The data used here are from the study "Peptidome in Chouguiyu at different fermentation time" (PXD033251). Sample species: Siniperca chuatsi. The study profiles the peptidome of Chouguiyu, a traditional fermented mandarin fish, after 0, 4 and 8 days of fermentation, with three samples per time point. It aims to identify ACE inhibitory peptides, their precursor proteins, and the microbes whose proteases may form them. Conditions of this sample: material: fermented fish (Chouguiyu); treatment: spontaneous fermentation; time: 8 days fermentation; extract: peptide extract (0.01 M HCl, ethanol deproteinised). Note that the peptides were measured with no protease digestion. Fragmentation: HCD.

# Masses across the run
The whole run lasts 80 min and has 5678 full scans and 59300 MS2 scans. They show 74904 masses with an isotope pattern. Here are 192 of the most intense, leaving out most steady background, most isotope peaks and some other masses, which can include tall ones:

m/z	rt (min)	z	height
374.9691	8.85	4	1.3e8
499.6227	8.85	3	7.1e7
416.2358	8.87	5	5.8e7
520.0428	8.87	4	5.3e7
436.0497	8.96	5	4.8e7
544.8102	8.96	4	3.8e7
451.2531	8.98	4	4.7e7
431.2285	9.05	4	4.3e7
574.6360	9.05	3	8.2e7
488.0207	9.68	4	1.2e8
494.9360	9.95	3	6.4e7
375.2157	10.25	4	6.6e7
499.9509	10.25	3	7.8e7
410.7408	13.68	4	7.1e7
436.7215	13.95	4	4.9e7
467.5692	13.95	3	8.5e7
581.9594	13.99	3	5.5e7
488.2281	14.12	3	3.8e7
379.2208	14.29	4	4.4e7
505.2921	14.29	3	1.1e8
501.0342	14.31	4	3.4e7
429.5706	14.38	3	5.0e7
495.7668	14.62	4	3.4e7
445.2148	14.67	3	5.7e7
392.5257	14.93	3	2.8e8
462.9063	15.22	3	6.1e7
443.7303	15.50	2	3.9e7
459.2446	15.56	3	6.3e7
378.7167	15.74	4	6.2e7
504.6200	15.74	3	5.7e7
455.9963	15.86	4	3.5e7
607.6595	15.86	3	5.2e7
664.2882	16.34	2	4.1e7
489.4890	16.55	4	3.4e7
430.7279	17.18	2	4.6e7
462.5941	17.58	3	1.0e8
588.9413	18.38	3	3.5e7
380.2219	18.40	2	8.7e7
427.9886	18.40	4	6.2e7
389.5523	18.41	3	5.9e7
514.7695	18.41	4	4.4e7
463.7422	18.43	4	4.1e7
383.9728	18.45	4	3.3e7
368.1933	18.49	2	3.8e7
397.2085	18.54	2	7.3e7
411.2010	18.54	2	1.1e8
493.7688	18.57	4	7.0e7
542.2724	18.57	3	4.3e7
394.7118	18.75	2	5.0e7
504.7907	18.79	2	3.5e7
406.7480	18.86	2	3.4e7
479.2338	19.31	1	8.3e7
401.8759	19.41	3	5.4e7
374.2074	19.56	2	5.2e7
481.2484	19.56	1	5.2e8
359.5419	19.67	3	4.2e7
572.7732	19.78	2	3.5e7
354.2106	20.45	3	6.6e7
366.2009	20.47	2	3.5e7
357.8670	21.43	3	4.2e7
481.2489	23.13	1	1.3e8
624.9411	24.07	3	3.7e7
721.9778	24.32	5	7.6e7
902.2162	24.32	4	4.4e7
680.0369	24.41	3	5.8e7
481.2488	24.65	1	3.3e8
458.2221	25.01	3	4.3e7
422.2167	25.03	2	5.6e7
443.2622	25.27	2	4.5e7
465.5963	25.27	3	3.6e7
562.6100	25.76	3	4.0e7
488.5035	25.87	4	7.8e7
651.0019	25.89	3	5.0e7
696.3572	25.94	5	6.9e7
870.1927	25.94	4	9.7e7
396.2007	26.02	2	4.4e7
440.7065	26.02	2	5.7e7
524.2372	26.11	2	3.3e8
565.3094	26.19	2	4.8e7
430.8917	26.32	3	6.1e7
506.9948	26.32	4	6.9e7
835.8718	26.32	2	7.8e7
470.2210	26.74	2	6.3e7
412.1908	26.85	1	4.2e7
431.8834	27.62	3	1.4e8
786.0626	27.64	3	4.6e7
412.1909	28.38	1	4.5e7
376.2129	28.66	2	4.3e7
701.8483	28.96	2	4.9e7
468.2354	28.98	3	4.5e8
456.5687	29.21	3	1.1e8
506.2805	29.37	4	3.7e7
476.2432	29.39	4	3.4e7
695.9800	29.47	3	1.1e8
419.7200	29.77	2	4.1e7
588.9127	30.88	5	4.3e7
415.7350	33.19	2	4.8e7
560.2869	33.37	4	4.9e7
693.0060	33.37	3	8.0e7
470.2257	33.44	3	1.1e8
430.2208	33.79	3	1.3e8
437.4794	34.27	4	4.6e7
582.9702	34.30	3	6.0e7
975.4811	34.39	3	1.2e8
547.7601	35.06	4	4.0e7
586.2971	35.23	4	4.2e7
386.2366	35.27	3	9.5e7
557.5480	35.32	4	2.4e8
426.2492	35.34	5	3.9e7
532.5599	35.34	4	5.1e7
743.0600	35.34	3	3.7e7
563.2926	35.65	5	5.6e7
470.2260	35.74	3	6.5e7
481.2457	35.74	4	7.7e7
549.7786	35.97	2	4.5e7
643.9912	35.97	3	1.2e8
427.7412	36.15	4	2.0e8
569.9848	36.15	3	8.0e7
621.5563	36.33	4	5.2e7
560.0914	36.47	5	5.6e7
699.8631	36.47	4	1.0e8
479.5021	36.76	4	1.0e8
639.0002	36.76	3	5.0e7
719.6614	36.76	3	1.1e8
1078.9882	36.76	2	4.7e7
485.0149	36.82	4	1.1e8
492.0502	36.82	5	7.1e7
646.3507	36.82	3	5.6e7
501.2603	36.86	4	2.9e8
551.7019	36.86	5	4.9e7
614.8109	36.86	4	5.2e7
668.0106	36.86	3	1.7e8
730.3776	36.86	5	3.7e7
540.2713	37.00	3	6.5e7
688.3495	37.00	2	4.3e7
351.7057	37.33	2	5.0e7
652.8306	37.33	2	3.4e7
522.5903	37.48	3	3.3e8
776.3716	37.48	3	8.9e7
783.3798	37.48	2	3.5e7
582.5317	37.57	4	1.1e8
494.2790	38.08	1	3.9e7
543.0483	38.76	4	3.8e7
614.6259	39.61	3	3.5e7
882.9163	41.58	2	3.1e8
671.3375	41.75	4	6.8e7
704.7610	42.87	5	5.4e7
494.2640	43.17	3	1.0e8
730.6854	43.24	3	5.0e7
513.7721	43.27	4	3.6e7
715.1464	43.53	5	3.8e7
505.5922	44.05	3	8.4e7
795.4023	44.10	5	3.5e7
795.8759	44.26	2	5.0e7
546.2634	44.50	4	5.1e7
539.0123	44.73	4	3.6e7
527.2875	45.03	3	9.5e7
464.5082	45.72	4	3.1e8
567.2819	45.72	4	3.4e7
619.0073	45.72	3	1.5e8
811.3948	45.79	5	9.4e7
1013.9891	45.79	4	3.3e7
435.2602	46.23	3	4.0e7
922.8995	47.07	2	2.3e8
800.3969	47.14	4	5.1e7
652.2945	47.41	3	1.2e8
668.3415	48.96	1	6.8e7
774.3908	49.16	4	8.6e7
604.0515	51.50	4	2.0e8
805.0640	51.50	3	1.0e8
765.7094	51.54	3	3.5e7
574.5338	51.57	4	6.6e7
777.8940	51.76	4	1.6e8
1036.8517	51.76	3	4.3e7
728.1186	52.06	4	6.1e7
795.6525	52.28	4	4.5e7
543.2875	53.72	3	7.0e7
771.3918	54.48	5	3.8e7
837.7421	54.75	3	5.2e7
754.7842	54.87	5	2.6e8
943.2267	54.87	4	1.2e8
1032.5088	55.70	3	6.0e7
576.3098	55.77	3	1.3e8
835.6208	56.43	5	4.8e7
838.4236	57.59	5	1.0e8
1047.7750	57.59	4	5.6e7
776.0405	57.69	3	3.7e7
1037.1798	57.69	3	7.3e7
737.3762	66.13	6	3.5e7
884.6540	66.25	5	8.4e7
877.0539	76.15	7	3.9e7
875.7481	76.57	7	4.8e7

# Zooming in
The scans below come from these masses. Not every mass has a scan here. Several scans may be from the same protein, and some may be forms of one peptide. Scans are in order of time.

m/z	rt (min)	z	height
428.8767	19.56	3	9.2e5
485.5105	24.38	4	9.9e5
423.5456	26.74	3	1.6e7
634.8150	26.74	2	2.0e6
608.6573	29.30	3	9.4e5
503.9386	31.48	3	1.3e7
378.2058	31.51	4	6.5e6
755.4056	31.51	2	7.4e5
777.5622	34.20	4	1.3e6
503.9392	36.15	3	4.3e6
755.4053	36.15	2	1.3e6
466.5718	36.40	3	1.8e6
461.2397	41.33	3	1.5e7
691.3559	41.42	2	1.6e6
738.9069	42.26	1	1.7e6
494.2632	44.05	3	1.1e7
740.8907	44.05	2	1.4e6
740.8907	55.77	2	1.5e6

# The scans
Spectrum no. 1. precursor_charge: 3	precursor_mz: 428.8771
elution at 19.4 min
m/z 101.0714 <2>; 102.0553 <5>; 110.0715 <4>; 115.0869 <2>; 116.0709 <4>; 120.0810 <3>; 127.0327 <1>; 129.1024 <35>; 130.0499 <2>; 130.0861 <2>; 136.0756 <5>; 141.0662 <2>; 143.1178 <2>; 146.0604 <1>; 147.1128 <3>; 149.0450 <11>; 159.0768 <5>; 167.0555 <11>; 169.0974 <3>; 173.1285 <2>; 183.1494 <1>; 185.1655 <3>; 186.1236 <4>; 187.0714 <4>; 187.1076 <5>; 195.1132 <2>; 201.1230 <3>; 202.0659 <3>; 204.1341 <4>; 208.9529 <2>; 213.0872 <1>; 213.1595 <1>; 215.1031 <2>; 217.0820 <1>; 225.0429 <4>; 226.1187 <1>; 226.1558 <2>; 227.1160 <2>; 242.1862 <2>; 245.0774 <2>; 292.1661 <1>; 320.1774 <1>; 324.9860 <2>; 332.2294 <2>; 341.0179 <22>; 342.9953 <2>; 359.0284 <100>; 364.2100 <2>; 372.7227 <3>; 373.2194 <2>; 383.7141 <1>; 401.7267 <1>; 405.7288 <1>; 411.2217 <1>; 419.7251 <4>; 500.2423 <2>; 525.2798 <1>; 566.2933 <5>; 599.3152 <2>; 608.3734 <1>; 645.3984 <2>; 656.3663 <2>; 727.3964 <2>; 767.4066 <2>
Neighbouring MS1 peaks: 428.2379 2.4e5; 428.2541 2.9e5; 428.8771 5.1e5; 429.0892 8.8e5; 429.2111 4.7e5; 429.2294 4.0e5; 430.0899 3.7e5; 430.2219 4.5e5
Interpreted peaks: y1-H2O 129.1024, immonium Y 136.0756, immonium E 102.0553, a2 187.1076, y2 204.1341, y2-H2O 186.1236, y1 147.1128, y3 332.2294, b2 215.1031, y8²⁺ 500.2423, y1-NH3 130.0861, y5 608.3734
Best hit: VDADEM[+15.9949]YLKGK 0.90
Protein: Fast skeletal muscle myosin heavy chain isoform 3 (G0YU50, Siniperca chuatsi)

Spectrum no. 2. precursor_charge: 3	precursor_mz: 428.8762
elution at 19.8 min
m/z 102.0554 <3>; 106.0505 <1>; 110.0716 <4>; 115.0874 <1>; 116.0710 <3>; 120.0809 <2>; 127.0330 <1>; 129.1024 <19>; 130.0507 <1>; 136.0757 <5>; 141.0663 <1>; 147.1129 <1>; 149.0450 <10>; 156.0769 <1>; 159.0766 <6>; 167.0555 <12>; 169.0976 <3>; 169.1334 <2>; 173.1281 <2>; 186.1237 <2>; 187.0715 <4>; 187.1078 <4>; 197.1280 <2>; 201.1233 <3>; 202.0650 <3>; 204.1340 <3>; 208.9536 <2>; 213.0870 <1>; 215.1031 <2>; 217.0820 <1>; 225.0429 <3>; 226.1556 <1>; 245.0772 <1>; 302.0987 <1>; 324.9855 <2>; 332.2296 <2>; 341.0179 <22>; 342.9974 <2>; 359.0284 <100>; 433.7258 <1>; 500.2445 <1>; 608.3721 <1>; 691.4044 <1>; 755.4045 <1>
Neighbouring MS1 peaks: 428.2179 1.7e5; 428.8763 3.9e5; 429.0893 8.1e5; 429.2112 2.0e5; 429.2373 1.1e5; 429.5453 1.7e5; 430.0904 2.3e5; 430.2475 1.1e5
The same precursor as scan 1 and at about the same time. Shared peaks include that scan's b2, y1, y2, y3, y5 and y8²⁺.
Interpreted peaks: y1-H2O 129.1024, immonium Y 136.0757, a2 187.1078, y2 204.1340, immonium E 102.0554, b2 215.1031, y3 332.2296, y2-H2O 186.1237, y5 608.3721, y7-H2O²⁺ 433.7258, y8²⁺ 500.2445, y1 147.1129, y6 755.4045
Best hit: VDADEM[+15.9949]YLKGK 0.90
Protein: Fast skeletal muscle myosin heavy chain isoform 3 (G0YU50, Siniperca chuatsi)

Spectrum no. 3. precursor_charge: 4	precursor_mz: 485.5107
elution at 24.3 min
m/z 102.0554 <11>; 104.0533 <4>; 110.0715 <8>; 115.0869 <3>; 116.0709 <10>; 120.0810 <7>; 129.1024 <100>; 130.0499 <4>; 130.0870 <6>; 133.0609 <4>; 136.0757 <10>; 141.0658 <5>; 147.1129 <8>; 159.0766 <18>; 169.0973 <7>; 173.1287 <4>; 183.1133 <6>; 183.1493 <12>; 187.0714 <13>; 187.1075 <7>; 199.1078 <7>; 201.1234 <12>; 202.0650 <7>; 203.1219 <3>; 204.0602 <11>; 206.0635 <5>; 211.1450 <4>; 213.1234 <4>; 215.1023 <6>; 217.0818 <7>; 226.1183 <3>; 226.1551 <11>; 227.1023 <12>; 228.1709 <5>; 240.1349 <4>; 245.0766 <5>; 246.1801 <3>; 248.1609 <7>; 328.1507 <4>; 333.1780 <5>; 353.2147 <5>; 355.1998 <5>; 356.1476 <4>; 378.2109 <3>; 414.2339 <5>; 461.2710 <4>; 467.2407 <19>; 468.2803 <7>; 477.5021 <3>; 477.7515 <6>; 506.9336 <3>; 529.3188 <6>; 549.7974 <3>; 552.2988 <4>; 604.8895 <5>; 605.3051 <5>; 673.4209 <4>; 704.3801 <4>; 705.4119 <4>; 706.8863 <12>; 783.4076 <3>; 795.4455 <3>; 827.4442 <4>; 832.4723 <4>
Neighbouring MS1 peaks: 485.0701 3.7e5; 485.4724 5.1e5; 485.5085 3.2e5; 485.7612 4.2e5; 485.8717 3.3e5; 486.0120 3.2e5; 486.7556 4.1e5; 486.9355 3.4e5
Interpreted peaks: y2-H2O 187.0714, immonium E 102.0554, immonium Y 136.0757, a2 187.1075, b2 215.1023, y3 333.1780, y4 461.2710, y12²⁺ 705.4119, immonium M 104.0533, y14²⁺ 827.4442, y6 673.4209, y14-CH4SO²⁺ 795.4455
Best hit: VDADEM[+15.9949]YLKGKLVKKEG 0.90
Protein: Fast skeletal muscle myosin heavy chain isoform 3 (G0YU50, Siniperca chuatsi)

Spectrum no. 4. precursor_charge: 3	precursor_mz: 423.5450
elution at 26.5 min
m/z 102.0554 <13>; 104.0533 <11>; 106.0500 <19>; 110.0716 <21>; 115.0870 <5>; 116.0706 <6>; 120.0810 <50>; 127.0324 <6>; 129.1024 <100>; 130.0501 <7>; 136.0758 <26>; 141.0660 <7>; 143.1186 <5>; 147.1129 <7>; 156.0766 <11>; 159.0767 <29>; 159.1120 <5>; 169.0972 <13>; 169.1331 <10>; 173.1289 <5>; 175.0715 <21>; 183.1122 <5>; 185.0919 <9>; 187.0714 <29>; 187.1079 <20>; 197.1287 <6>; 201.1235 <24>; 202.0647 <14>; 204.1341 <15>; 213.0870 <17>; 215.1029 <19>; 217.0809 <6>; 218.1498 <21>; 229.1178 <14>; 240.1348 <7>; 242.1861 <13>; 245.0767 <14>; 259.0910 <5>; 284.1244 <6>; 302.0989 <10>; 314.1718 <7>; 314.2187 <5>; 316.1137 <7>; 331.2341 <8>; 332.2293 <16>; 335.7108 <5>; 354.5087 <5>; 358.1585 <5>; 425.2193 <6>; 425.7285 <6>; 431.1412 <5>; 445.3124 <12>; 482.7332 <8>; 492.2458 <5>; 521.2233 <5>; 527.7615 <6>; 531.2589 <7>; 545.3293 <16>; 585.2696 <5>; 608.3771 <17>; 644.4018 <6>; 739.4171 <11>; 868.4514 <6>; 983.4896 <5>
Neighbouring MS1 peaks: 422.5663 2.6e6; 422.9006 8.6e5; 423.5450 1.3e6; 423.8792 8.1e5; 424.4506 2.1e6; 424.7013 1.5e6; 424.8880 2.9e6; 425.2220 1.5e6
Relative to scan 2, this peptide measures about 15.99 Da lighter. Shared peaks include scan 2's b2, y1, y2, y3 and y5. Shifted by that mass, divided by the ion's charge: scan 2's y6 to 739.4171, y8²⁺ to 492.2458.
Interpreted peaks: y1-H2O 129.1024, immonium Y 136.0758, a2 187.1079, b2 215.1029, y5 608.3771, y3 332.2293, y2 204.1341, immonium E 102.0554, y4 445.3124, y6 739.4171, immonium M 104.0533, int(DAD) 302.0989, int(ADE) 316.1137, y1 147.1129, y7-H2O²⁺ 425.7285, y7 868.4514, y9²⁺ 527.7615, y8 983.4896, int(DADE) 431.1412, y8²⁺ 492.2458, y3-H2O 314.2187
Best hit: VDADEMYLKGK 0.99
Protein: Fast skeletal muscle myosin heavy chain isoform 3 (G0YU50, Siniperca chuatsi)

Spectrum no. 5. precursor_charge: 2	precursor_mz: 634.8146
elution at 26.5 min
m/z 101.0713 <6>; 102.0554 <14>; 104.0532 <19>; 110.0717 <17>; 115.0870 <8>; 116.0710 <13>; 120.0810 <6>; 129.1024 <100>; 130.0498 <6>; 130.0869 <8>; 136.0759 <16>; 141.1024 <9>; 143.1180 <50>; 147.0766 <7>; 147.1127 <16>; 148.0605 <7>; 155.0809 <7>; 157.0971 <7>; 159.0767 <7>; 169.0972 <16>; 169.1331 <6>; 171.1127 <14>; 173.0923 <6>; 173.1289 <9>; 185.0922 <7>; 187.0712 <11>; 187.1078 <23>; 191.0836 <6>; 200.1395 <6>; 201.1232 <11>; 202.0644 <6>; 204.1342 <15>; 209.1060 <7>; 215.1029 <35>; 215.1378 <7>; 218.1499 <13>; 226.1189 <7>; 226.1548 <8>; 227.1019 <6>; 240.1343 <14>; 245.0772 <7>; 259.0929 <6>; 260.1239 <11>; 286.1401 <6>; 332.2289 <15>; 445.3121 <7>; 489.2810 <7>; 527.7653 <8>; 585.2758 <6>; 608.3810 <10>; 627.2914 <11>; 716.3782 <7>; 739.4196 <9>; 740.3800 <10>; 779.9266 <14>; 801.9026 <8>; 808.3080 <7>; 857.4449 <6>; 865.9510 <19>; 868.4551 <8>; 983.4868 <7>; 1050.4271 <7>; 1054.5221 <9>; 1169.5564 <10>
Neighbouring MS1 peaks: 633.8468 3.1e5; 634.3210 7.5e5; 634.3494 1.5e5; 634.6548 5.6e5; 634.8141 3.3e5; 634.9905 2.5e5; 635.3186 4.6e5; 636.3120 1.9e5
Same neutral mass as scan 4, at another charge and at about the same time. Recurring here: that scan's y2, y3, y4, y5, y6, y7, y8 and y9²⁺.
Interpreted peaks: y1-H2O 129.1024, b2 215.1029, a2 187.1078, immonium M 104.0532, immonium Y 136.0759, y1 147.1127, y3 332.2289, y2 204.1342, immonium E 102.0554, y10 1169.5564, y5 608.3810, y6 739.4196, y9 1054.5221, y9²⁺ 527.7653, y7 868.4551, y1-NH3 130.0869, y8 983.4868, y4 445.3121, y10²⁺ 585.2758, b3 286.1401
Best hit: VDADEMYLKGK 0.99
Protein: Fast skeletal muscle myosin heavy chain isoform 3 (G0YU50, Siniperca chuatsi)

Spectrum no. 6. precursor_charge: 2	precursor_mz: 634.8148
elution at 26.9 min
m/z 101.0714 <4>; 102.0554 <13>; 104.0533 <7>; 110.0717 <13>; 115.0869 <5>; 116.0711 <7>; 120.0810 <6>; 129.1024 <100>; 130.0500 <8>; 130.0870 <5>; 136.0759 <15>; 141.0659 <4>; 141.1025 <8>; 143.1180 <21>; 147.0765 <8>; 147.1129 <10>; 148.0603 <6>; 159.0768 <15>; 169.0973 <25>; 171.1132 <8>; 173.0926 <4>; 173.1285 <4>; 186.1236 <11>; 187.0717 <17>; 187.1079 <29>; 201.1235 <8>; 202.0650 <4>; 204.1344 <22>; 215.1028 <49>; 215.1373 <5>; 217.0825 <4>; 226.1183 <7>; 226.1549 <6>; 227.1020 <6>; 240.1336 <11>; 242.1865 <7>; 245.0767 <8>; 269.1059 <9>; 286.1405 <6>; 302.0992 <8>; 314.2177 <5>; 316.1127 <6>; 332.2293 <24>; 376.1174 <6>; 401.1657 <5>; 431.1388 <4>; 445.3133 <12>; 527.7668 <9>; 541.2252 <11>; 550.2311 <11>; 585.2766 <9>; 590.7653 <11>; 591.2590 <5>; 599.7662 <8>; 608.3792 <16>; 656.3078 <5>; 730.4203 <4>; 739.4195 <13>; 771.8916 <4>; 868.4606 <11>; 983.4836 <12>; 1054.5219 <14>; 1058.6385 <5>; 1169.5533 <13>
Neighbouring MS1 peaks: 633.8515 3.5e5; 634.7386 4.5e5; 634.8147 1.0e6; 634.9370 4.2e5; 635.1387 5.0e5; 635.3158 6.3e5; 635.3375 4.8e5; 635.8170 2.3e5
Same precursor as scan 5 and at about the same time. The peaks in common include that scan's y5, y6, y7, y8, y9, y9²⁺, y10 and y10²⁺.
Interpreted peaks: y1-H2O 129.1024, b2 215.1028, a2 187.1079, y3 332.2293, y2 204.1344, y5 608.3792, immonium Y 136.0759, y9 1054.5219, y10 1169.5533, immonium E 102.0554, y6 739.4195, y8 983.4836, y4 445.3133, y7 868.4606, y2-H2O 186.1236, y1 147.1129, y10²⁺ 585.2766, y9²⁺ 527.7668, int(DAD) 302.0992, immonium M 104.0533, b3 286.1405, int(DEM) 376.1174, int(ADE) 316.1127, y3-H2O 314.2177, y1-NH3 130.0870, b4 401.1657, int(DADE) 431.1388
Best hit: VDADEMYLKGK 0.99
Protein: Fast skeletal muscle myosin heavy chain isoform 3 (G0YU50, Siniperca chuatsi)

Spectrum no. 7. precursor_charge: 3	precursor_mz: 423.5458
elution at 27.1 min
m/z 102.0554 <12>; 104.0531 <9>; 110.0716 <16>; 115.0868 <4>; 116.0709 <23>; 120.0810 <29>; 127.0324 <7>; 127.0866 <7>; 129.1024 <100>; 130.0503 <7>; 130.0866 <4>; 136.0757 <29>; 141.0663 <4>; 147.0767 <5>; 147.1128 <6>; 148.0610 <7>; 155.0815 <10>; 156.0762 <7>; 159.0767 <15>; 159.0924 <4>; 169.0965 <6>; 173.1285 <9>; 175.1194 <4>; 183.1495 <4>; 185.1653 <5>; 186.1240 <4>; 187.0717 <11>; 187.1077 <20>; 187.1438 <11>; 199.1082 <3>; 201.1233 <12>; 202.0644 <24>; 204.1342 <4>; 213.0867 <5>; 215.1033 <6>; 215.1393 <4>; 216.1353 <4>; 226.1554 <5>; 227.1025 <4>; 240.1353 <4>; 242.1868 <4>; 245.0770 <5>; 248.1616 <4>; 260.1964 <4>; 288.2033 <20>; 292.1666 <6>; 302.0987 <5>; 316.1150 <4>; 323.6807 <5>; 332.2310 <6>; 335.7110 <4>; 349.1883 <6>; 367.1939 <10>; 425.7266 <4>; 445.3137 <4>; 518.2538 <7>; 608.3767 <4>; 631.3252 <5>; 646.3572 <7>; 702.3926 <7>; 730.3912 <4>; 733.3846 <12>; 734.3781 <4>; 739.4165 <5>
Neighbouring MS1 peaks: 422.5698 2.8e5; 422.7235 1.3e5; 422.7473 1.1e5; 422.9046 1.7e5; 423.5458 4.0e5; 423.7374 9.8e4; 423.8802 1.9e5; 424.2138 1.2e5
Same neutral mass as scan 6, at another charge and at about the same time. The peaks in common include scan 6's b2, y1, y2, y3, y4, y5 and y6.
Interpreted peaks: y1-H2O 129.1024, immonium Y 136.0757, a2 187.1077, immonium E 102.0554, immonium M 104.0531, y1 147.1128, y3 332.2310, b2 215.1033, y6 739.4165, y5 608.3767, y2 204.1342, y1-NH3 130.0866, y2-H2O 186.1240, y7-H2O²⁺ 425.7266, y4 445.3137
Best hit: VDADEMYLKGK 0.99
Protein: Fast skeletal muscle myosin heavy chain isoform 3 (G0YU50, Siniperca chuatsi)

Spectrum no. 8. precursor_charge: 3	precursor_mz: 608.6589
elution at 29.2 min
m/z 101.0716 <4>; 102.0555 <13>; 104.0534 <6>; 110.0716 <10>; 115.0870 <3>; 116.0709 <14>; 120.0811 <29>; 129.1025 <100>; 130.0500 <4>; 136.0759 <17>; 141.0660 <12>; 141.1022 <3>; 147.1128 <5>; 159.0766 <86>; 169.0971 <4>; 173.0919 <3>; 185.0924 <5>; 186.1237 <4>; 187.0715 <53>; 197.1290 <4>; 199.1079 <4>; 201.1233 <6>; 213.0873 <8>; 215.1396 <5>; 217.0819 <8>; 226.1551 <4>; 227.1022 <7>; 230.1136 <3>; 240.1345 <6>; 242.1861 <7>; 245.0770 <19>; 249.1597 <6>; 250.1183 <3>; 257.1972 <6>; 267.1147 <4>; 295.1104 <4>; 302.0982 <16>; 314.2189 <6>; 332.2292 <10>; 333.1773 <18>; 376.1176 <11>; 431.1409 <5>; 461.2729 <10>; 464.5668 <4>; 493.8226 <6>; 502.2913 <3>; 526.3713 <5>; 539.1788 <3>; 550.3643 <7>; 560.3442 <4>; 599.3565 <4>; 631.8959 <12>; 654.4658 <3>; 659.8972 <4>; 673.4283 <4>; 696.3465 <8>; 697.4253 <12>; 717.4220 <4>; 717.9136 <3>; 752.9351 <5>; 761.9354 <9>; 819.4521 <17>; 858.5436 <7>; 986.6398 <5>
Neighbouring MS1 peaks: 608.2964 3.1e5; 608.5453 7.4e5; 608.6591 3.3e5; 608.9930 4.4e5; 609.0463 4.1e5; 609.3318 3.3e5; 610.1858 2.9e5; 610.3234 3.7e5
Compared with scan 3, the neutral mass is about 115.06 Da lighter. Recurring here: scan 3's y3, y4 and y6.
Interpreted peaks: a2 159.0766, b2 187.0715, int(DE) 245.0770, y3 333.1773, y14²⁺ 819.4521, immonium Y 136.0759, b3 302.0982, immonium E 102.0555, y11²⁺ 631.8959, int(DEM) 376.1176, y4 461.2729, y13²⁺ 761.9354, int(DE-CO) 217.0819, y8 858.5436, int(LK) 242.1861, y10²⁺ 550.3643, immonium M 104.0534, int(KGK) 314.2189, y9²⁺ 493.8226, int(KK) 257.1972, y9 986.6398, b4 431.1409, y13-H2O²⁺ 752.9351, int(MY) 295.1104, int(MY-CO) 267.1147, y5 560.3442, int(KG) 186.1237, y6 673.4283, int(DEMY) 539.1788
Best hit: DADEMYLKGKLVKKEG 0.99
Protein: Fast skeletal muscle myosin heavy chain isoform 3 (G0YU50, Siniperca chuatsi)

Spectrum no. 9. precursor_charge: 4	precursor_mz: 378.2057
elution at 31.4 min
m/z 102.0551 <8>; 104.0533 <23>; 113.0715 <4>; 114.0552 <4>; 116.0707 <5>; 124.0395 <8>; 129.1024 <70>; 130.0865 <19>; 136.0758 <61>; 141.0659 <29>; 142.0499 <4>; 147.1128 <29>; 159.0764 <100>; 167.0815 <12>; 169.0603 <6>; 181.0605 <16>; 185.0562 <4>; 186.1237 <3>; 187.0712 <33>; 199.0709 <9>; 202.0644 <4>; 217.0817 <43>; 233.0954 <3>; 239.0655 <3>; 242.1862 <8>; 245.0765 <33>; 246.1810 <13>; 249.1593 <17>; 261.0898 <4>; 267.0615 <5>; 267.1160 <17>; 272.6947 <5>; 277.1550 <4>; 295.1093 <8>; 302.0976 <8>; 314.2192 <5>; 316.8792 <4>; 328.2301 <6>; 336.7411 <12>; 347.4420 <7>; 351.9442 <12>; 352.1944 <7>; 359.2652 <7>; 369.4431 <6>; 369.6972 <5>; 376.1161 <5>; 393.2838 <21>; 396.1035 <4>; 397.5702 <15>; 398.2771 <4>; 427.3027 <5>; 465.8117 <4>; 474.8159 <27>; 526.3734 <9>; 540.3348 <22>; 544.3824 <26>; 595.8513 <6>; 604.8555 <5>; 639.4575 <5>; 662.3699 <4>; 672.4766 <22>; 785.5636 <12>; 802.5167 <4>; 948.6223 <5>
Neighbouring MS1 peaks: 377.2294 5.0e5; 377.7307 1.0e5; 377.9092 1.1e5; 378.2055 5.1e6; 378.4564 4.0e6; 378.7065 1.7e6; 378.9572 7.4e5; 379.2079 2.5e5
Relative to scan 8, the neutral mass is about 314.16 Da lighter. Shared peaks include that scan's b2 and b3. Moved by the same mass: scan 8's y4 to 147.1128 (y1 here), y5 to 246.1810 (y2 here), y6 to 359.2652 (y3 here), y8 to 544.3824 (y5 here), y9 to 672.4766 (y6 here).
Interpreted peaks: a2 159.0764, y1-H2O 129.1024, immonium Y 136.0758, int(DE-CO) 217.0817, b2 187.0712, int(DE) 245.0765, y1 147.1128, y8²⁺ 474.8159, y5 544.3824, immonium M 104.0533, y6 672.4766, y9²⁺ 540.3348, y7²⁺ 393.2838, y1-NH3 130.0865, int(MY-CO) 267.1160, int(YL-CO) 249.1593, y2 246.1810, y6²⁺ 336.7411, y7 785.5636, int(MY) 295.1093, b3 302.0976, immonium E 102.0551, int(LK) 242.1862, y3 359.2652, y6-NH3²⁺ 328.2301, b2-H2O 169.0603, y10-H2O²⁺ 595.8513, int(KGK) 314.2192, int(LKGK) 427.3027, y5²⁺ 272.6947, y10²⁺ 604.8555, y8 948.6223, int(DEM) 376.1161, int(GKLV) 398.2771, int(EM) 261.0898, y11²⁺ 662.3699, y8³⁺ 316.8792, int(YL) 277.1550, int(KG) 186.1237, int(EM-CO) 233.0954
Best hit: DADEMYLKGKLVK 0.99
Protein: Fast skeletal muscle myosin heavy chain isoform 3 (G0YU50, Siniperca chuatsi)

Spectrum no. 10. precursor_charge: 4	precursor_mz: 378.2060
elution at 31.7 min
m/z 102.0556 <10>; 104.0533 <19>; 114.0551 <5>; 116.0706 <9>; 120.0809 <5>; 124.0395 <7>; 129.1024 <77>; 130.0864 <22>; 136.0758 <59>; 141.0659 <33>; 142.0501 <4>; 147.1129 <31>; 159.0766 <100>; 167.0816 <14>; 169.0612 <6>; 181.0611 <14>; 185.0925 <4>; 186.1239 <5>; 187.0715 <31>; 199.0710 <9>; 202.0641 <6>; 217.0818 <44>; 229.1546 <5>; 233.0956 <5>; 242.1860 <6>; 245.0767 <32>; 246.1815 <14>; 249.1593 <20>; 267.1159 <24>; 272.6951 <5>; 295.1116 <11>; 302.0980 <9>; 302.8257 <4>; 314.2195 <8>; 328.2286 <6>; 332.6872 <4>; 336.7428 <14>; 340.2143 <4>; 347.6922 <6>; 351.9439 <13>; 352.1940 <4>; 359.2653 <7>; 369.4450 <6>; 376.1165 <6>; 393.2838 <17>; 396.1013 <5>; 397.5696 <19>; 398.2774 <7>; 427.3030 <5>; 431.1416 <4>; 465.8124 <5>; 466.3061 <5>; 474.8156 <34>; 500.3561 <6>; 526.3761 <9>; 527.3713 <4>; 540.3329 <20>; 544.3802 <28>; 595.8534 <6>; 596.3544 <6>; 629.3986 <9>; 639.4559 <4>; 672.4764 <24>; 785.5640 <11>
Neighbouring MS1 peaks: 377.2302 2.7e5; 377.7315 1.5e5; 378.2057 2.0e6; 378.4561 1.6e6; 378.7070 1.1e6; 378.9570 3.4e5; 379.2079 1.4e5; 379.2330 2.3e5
Same precursor as scan 9 and at about the same time. Shared peaks include that scan's y5, y5²⁺, y6, y6²⁺, y7, y7²⁺, y8²⁺ and y9²⁺.
Interpreted peaks: a2 159.0766, y1-H2O 129.1024, immonium Y 136.0758, int(DE-CO) 217.0818, y8²⁺ 474.8156, int(DE) 245.0767, b2 187.0715, y1 147.1129, y5 544.3802, y6 672.4764, int(MY-CO) 267.1159, y1-NH3 130.0864, y9²⁺ 540.3329, immonium M 104.0533, y7²⁺ 393.2838, y6²⁺ 336.7428, y2 246.1815, y7 785.5640, int(MY) 295.1116, immonium E 102.0556, b3 302.0980, int(KGK) 314.2195, y3 359.2653, int(GKLV) 398.2774, b2-H2O 169.0612, int(LK) 242.1860, y6-NH3²⁺ 328.2286, y10-H2O²⁺ 595.8534, y10-H2O²⁺ iso1 596.3544, int(DEM) 376.1165, int(KG) 186.1239, y8-NH3²⁺ 466.3061, int(LKGK) 427.3030, y2-NH3 229.1546, y5²⁺ 272.6951, b4 431.1416
Best hit: DADEMYLKGKLVK 0.99
Protein: Fast skeletal muscle myosin heavy chain isoform 3 (G0YU50, Siniperca chuatsi)

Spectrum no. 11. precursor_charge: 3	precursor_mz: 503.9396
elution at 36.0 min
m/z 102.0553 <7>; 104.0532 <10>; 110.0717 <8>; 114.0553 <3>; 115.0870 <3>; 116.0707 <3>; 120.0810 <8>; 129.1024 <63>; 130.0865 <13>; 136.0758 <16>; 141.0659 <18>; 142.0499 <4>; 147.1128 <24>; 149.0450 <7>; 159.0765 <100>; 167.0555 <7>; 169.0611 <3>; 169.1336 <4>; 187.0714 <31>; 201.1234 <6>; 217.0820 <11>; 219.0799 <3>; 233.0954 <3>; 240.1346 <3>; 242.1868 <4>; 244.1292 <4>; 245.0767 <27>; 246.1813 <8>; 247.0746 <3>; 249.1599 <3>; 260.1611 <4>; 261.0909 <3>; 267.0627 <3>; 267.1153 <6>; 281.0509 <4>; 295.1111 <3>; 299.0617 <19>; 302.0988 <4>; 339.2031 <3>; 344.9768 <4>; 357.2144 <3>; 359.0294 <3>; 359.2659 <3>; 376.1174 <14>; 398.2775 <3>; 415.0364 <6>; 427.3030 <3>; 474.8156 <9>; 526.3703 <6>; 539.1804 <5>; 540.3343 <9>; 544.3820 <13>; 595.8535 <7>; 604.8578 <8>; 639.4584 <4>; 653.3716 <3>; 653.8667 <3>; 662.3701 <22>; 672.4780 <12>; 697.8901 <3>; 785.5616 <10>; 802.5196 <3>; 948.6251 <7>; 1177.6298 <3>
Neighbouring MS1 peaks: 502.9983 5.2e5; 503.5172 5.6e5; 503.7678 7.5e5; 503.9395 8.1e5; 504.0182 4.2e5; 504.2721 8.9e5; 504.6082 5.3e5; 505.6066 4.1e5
Same neutral mass as scan 10, at another charge, but 4 min later. Recurring here: that scan's y1, y2, y3, y5, y6, y7, y8²⁺ and y9²⁺.
Interpreted peaks: a2 159.0765, y1-H2O 129.1024, b2 187.0714, int(DE) 245.0767, y1 147.1128, y11²⁺ 662.3701, immonium Y 136.0758, int(DEM) 376.1174, y1-NH3 130.0865, y5 544.3820, y6 672.4780, int(DE-CO) 217.0820, y7 785.5616, immonium M 104.0532, y9²⁺ 540.3343, y8²⁺ 474.8156, y2 246.1813, y10²⁺ 604.8578, y10-H2O²⁺ 595.8535, immonium E 102.0553, y8 948.6251, int(MY-CO) 267.1153, int(DEMY) 539.1804, b3 302.0988, int(LK) 242.1868, int(GKLV) 398.2775, int(LKGK) 427.3030, y3 359.2659, int(MY) 295.1111, y12²⁺ 697.8901, int(EM-CO) 233.0954, b2-H2O 169.0611, y11-H2O²⁺ 653.3716, int(EM) 261.0909
Best hit: DADEMYLKGKLVK 0.99
Protein: Fast skeletal muscle myosin heavy chain isoform 3 (G0YU50, Siniperca chuatsi)

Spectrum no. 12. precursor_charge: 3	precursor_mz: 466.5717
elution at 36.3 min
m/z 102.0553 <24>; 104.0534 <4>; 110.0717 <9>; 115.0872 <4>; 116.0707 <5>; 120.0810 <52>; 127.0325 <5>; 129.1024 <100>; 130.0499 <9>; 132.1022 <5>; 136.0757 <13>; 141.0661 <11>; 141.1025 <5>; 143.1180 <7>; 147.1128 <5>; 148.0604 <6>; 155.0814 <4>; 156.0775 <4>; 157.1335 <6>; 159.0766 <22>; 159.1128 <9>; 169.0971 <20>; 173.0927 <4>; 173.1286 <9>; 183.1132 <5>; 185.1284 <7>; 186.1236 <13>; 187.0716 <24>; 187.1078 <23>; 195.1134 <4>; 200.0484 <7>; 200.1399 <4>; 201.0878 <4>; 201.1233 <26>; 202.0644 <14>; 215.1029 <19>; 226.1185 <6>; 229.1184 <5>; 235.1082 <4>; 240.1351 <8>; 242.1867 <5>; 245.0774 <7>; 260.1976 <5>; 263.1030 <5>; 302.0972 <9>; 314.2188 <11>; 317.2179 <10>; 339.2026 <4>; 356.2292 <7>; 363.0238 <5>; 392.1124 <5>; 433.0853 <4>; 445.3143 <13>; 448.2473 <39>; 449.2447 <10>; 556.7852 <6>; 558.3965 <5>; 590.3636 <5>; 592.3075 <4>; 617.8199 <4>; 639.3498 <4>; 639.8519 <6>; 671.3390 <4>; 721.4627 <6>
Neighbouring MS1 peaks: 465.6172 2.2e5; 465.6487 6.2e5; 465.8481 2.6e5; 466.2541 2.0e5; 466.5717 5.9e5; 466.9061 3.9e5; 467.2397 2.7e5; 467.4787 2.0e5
Relative to scan 1, this peptide measures about 113.08 Da heavier. Recurring here: scan 1's b2. Shifted by that mass, divided by the ion's charge: that scan's y1 to 260.1976 (y2 here), y2 to 317.2179 (y3 here), y3 to 445.3143 (y4 here), y5 to 721.4627 (y6 here), y8²⁺ to 556.7852 (y9²⁺ here).
Interpreted peaks: immonium E 102.0553, a2 187.1078, b2 215.1029, y4 445.3143, immonium Y 136.0757, y3 317.2179, y3²⁺ 159.1128, y9²⁺ 556.7852, y6 721.4627, y5 558.3965, y1 132.1022, y2 260.1976, y2-H2O 242.1867, y10²⁺ 592.3075, immonium M 104.0534
Best hit: VDADEM[+15.9949]YLKGKL 0.99
Protein: Fast skeletal muscle myosin heavy chain isoform 3 (G0YU50, Siniperca chuatsi)

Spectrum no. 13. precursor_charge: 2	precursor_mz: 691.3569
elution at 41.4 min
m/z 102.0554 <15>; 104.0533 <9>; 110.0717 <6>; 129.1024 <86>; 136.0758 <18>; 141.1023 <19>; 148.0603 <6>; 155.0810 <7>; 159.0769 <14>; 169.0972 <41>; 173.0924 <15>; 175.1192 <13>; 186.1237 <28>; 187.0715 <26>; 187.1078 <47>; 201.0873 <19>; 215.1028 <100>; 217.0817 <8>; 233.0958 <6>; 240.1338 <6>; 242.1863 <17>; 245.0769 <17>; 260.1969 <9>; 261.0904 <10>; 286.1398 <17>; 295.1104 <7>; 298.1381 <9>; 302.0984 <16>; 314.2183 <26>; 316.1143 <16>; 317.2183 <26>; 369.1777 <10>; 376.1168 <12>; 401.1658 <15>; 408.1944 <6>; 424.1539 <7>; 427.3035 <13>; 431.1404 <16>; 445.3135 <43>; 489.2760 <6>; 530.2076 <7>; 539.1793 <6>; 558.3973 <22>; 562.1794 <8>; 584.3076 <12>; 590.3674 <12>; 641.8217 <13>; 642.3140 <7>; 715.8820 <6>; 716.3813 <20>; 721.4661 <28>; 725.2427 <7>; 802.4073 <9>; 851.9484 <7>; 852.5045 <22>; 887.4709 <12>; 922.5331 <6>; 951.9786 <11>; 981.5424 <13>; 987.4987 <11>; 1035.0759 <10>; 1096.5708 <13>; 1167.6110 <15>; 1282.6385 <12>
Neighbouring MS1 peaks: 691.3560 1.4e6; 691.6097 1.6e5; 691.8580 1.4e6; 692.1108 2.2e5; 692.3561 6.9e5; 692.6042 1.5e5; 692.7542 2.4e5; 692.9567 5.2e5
Relative to scan 12, this peptide measures about 15.99 Da lighter. Shared peaks include scan 12's b2, y2, y3, y4, y5 and y6. Shifted by that mass, divided by the ion's charge: that scan's y10²⁺ to 584.3076.
Interpreted peaks: b2 215.1028, a2 187.1078, y4 445.3135, int(KG) 186.1237, y6 721.4661, y3 317.2183, int(DA) 187.0715, int(KGK) 314.2183, y7 852.5045, y5 558.3973, immonium Y 136.0758, int(DE) 245.0769, y2-H2O 242.1863, b3 286.1398, int(ADE) 316.1143, int(DAD) 302.0984, int(DADE) 431.1404, y10 1167.6110, b4 401.1658, immonium E 102.0554, int(DA-CO) 159.0769, y9 1096.5708, y8 981.5424, y4-H2O 427.3035, y11²⁺ 641.8217, int(DEM) 376.1168, y10²⁺ 584.3076, y11 1282.6385, int(EM) 261.0904, immonium M 104.0533, y2 260.1969, int(DE-CO) 217.0817, int(EMY) 424.1539, b5 530.2076, int(MY) 295.1104, int(DEMY) 539.1793, int(MYL) 408.1944, int(EM-CO) 233.0958
Best hit: VDADEMYLKGKL 0.99
Protein: Fast skeletal muscle myosin heavy chain isoform 3 (G0YU50, Siniperca chuatsi)

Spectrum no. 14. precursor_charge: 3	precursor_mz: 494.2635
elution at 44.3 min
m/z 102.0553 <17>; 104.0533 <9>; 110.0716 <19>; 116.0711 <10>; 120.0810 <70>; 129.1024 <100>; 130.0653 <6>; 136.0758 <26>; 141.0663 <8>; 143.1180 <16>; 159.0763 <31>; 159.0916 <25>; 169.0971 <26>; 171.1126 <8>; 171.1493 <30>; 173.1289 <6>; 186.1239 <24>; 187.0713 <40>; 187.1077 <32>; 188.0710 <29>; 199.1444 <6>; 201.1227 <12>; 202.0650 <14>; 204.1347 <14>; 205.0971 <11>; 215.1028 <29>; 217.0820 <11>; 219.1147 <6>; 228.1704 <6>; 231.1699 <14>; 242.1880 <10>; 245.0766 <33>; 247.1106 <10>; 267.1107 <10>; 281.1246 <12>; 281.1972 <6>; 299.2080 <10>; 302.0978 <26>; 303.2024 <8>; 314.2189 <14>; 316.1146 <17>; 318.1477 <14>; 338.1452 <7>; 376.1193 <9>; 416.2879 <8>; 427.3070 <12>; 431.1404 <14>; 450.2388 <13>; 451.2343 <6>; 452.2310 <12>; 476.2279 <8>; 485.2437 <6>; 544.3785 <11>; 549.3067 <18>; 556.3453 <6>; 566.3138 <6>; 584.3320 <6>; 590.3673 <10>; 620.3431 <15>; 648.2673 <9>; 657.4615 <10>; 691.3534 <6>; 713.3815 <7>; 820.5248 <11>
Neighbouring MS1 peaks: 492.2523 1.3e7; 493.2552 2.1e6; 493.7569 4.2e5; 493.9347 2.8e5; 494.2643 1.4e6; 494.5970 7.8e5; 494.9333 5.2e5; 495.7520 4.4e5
Compared with scan 13, the neutral mass is about 99.07 Da heavier. Recurring here: scan 13's b2. Moved by the same mass, divided by the ion's charge: scan 13's y3 to 416.2879 (y4 here), y4 to 544.3785 (y5 here), y5 to 657.4615 (y6 here), y6 to 820.5248 (y7 here), y11²⁺ to 691.3534 (y12²⁺ here).
Interpreted peaks: a2 187.1077, b2 215.1028, immonium Y 136.0758, immonium E 102.0553, y2 231.1699, y5 544.3785, y7 820.5248, y6 657.4615, immonium M 104.0533, y4 416.2879, y12²⁺ 691.3534
Best hit: VDADEMYLKGKLV 0.99
Protein: Fast skeletal muscle myosin heavy chain isoform 3 (G0YU50, Siniperca chuatsi)

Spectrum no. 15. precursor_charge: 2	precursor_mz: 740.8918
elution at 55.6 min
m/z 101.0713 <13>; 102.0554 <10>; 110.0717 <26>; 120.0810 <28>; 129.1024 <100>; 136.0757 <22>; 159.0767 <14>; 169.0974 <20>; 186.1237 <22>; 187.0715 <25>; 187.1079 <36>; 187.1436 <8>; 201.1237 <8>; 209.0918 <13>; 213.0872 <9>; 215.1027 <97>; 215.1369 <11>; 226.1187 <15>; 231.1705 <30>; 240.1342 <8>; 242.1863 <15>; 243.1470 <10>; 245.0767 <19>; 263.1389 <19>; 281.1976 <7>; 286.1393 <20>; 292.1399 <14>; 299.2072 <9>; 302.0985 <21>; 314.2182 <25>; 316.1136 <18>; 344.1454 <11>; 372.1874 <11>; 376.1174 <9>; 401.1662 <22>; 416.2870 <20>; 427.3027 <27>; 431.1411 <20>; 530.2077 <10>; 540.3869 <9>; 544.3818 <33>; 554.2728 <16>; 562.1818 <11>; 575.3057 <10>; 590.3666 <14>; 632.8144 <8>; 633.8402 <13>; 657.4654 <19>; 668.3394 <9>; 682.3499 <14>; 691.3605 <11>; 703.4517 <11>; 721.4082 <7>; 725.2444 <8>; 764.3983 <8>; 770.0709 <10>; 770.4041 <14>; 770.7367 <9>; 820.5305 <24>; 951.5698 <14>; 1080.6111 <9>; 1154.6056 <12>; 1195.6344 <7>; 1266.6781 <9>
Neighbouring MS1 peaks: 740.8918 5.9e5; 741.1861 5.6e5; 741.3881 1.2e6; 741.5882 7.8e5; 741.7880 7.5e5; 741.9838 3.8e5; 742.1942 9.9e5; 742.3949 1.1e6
Same neutral mass as scan 14, at another charge, but 11 min later. Recurring here: scan 14's b2, y2, y4, y5, y6, y7 and y12²⁺.
Interpreted peaks: b2 215.1027, a2 187.1079, y5 544.3818, y2 231.1705, int(LKGK) 427.3027, int(KGK) 314.2182, y7 820.5305, b4 401.1662, immonium Y 136.0757, int(DAD) 302.0985, b3 286.1393, y4 416.2870, int(DADE) 431.1411, y6 657.4654, int(ADE) 316.1136, y8 951.5698, b12²⁺ 682.3499, y11²⁺ 633.8402, y12²⁺ 691.3605, b5 530.2077, immonium E 102.0554, int(DEM) 376.1174, y9 1080.6111, y11 1266.6781, int(LKG) 299.2072, y10 1195.6344
Best hit: VDADEMYLKGKLV 0.99
Protein: Fast skeletal muscle myosin heavy chain isoform 3 (G0YU50, Siniperca chuatsi)

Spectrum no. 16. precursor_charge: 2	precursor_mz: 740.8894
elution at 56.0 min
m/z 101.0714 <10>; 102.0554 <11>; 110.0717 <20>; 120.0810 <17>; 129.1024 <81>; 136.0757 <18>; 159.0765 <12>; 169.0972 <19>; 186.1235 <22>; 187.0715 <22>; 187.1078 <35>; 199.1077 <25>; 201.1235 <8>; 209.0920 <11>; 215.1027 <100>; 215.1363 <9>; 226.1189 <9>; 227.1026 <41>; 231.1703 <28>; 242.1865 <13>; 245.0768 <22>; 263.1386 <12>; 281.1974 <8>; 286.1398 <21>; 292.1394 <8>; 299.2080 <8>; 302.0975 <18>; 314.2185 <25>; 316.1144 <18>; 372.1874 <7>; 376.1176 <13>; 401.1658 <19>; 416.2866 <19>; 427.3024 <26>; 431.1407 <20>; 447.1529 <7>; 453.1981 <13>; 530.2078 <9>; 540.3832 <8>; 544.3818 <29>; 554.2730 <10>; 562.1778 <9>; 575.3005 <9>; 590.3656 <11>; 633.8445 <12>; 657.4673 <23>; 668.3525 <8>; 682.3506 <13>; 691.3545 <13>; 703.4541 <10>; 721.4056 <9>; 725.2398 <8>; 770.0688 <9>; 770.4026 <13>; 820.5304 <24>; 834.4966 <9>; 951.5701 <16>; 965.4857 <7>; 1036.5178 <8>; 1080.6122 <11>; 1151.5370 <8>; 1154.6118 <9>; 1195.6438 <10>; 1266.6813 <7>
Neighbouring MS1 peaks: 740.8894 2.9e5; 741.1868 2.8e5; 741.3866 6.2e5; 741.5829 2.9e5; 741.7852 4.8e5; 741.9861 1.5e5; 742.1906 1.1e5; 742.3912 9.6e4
Same neutral mass as scan 14, at another charge, but 12 min later. Shared peaks include that scan's b2, y2, y4, y5, y6, y7 and y12²⁺.
Interpreted peaks: b2 215.1027, a2 187.1078, y5 544.3818, y2 231.1703, int(LKGK) 427.3024, int(KGK) 314.2185, y7 820.5304, y6 657.4673, b3 286.1398, int(DADE) 431.1407, y4 416.2866, b4 401.1658, int(DAD) 302.0975, immonium Y 136.0757, int(ADE) 316.1144, y8 951.5701, int(DEM) 376.1176, y12²⁺ 691.3545, b12²⁺ 682.3506, y11²⁺ 633.8445, immonium E 102.0554, y9 1080.6122, y10 1195.6438, b5 530.2078, int(LKG) 299.2080, int(ADEM) 447.1529, y11 1266.6813
Best hit: VDADEMYLKGKLV 0.99
Protein: Fast skeletal muscle myosin heavy chain isoform 3 (G0YU50, Siniperca chuatsi)

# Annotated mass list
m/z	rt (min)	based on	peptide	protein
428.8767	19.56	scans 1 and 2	VDADEM[+15.9949]YLKGK	Fast skeletal muscle myosin heavy chain isoform 3 (G0YU50)
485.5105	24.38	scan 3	VDADEM[+15.9949]YLKGKLVKKEG	Fast skeletal muscle myosin heavy chain isoform 3 (G0YU50)
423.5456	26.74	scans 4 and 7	VDADEMYLKGK	Fast skeletal muscle myosin heavy chain isoform 3 (G0YU50)
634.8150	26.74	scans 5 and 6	VDADEMYLKGK	Fast skeletal muscle myosin heavy chain isoform 3 (G0YU50)
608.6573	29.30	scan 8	DADEMYLKGKLVKKEG	Fast skeletal muscle myosin heavy chain isoform 3 (G0YU50)
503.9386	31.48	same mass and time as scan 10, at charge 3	DADEMYLKGKLVK	Fast skeletal muscle myosin heavy chain isoform 3 (G0YU50)
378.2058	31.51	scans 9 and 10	DADEMYLKGKLVK	Fast skeletal muscle myosin heavy chain isoform 3 (G0YU50)
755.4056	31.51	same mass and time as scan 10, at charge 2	DADEMYLKGKLVK	Fast skeletal muscle myosin heavy chain isoform 3 (G0YU50)
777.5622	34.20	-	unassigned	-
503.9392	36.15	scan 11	DADEMYLKGKLVK	Fast skeletal muscle myosin heavy chain isoform 3 (G0YU50)
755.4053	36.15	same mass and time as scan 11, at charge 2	DADEMYLKGKLVK	Fast skeletal muscle myosin heavy chain isoform 3 (G0YU50)
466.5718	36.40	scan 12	VDADEM[+15.9949]YLKGKL	Fast skeletal muscle myosin heavy chain isoform 3 (G0YU50)
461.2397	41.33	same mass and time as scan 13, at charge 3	VDADEMYLKGKL	Fast skeletal muscle myosin heavy chain isoform 3 (G0YU50)
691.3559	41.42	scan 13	VDADEMYLKGKL	Fast skeletal muscle myosin heavy chain isoform 3 (G0YU50)
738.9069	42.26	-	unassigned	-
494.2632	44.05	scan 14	VDADEMYLKGKLV	Fast skeletal muscle myosin heavy chain isoform 3 (G0YU50)
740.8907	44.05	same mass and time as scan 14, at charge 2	VDADEMYLKGKLV	Fast skeletal muscle myosin heavy chain isoform 3 (G0YU50)
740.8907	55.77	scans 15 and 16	VDADEMYLKGKLV	Fast skeletal muscle myosin heavy chain isoform 3 (G0YU50)

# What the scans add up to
- Scans 1, 2, 3, 4, 5, 6, 7, 8, 9, 10, 11, 12, 13, 14, 15 and 16: 6 peptides of Fast skeletal muscle myosin heavy chain isoform 3 (G0YU50, Siniperca chuatsi). These scans cover residues 41-57 of its 1937 residues.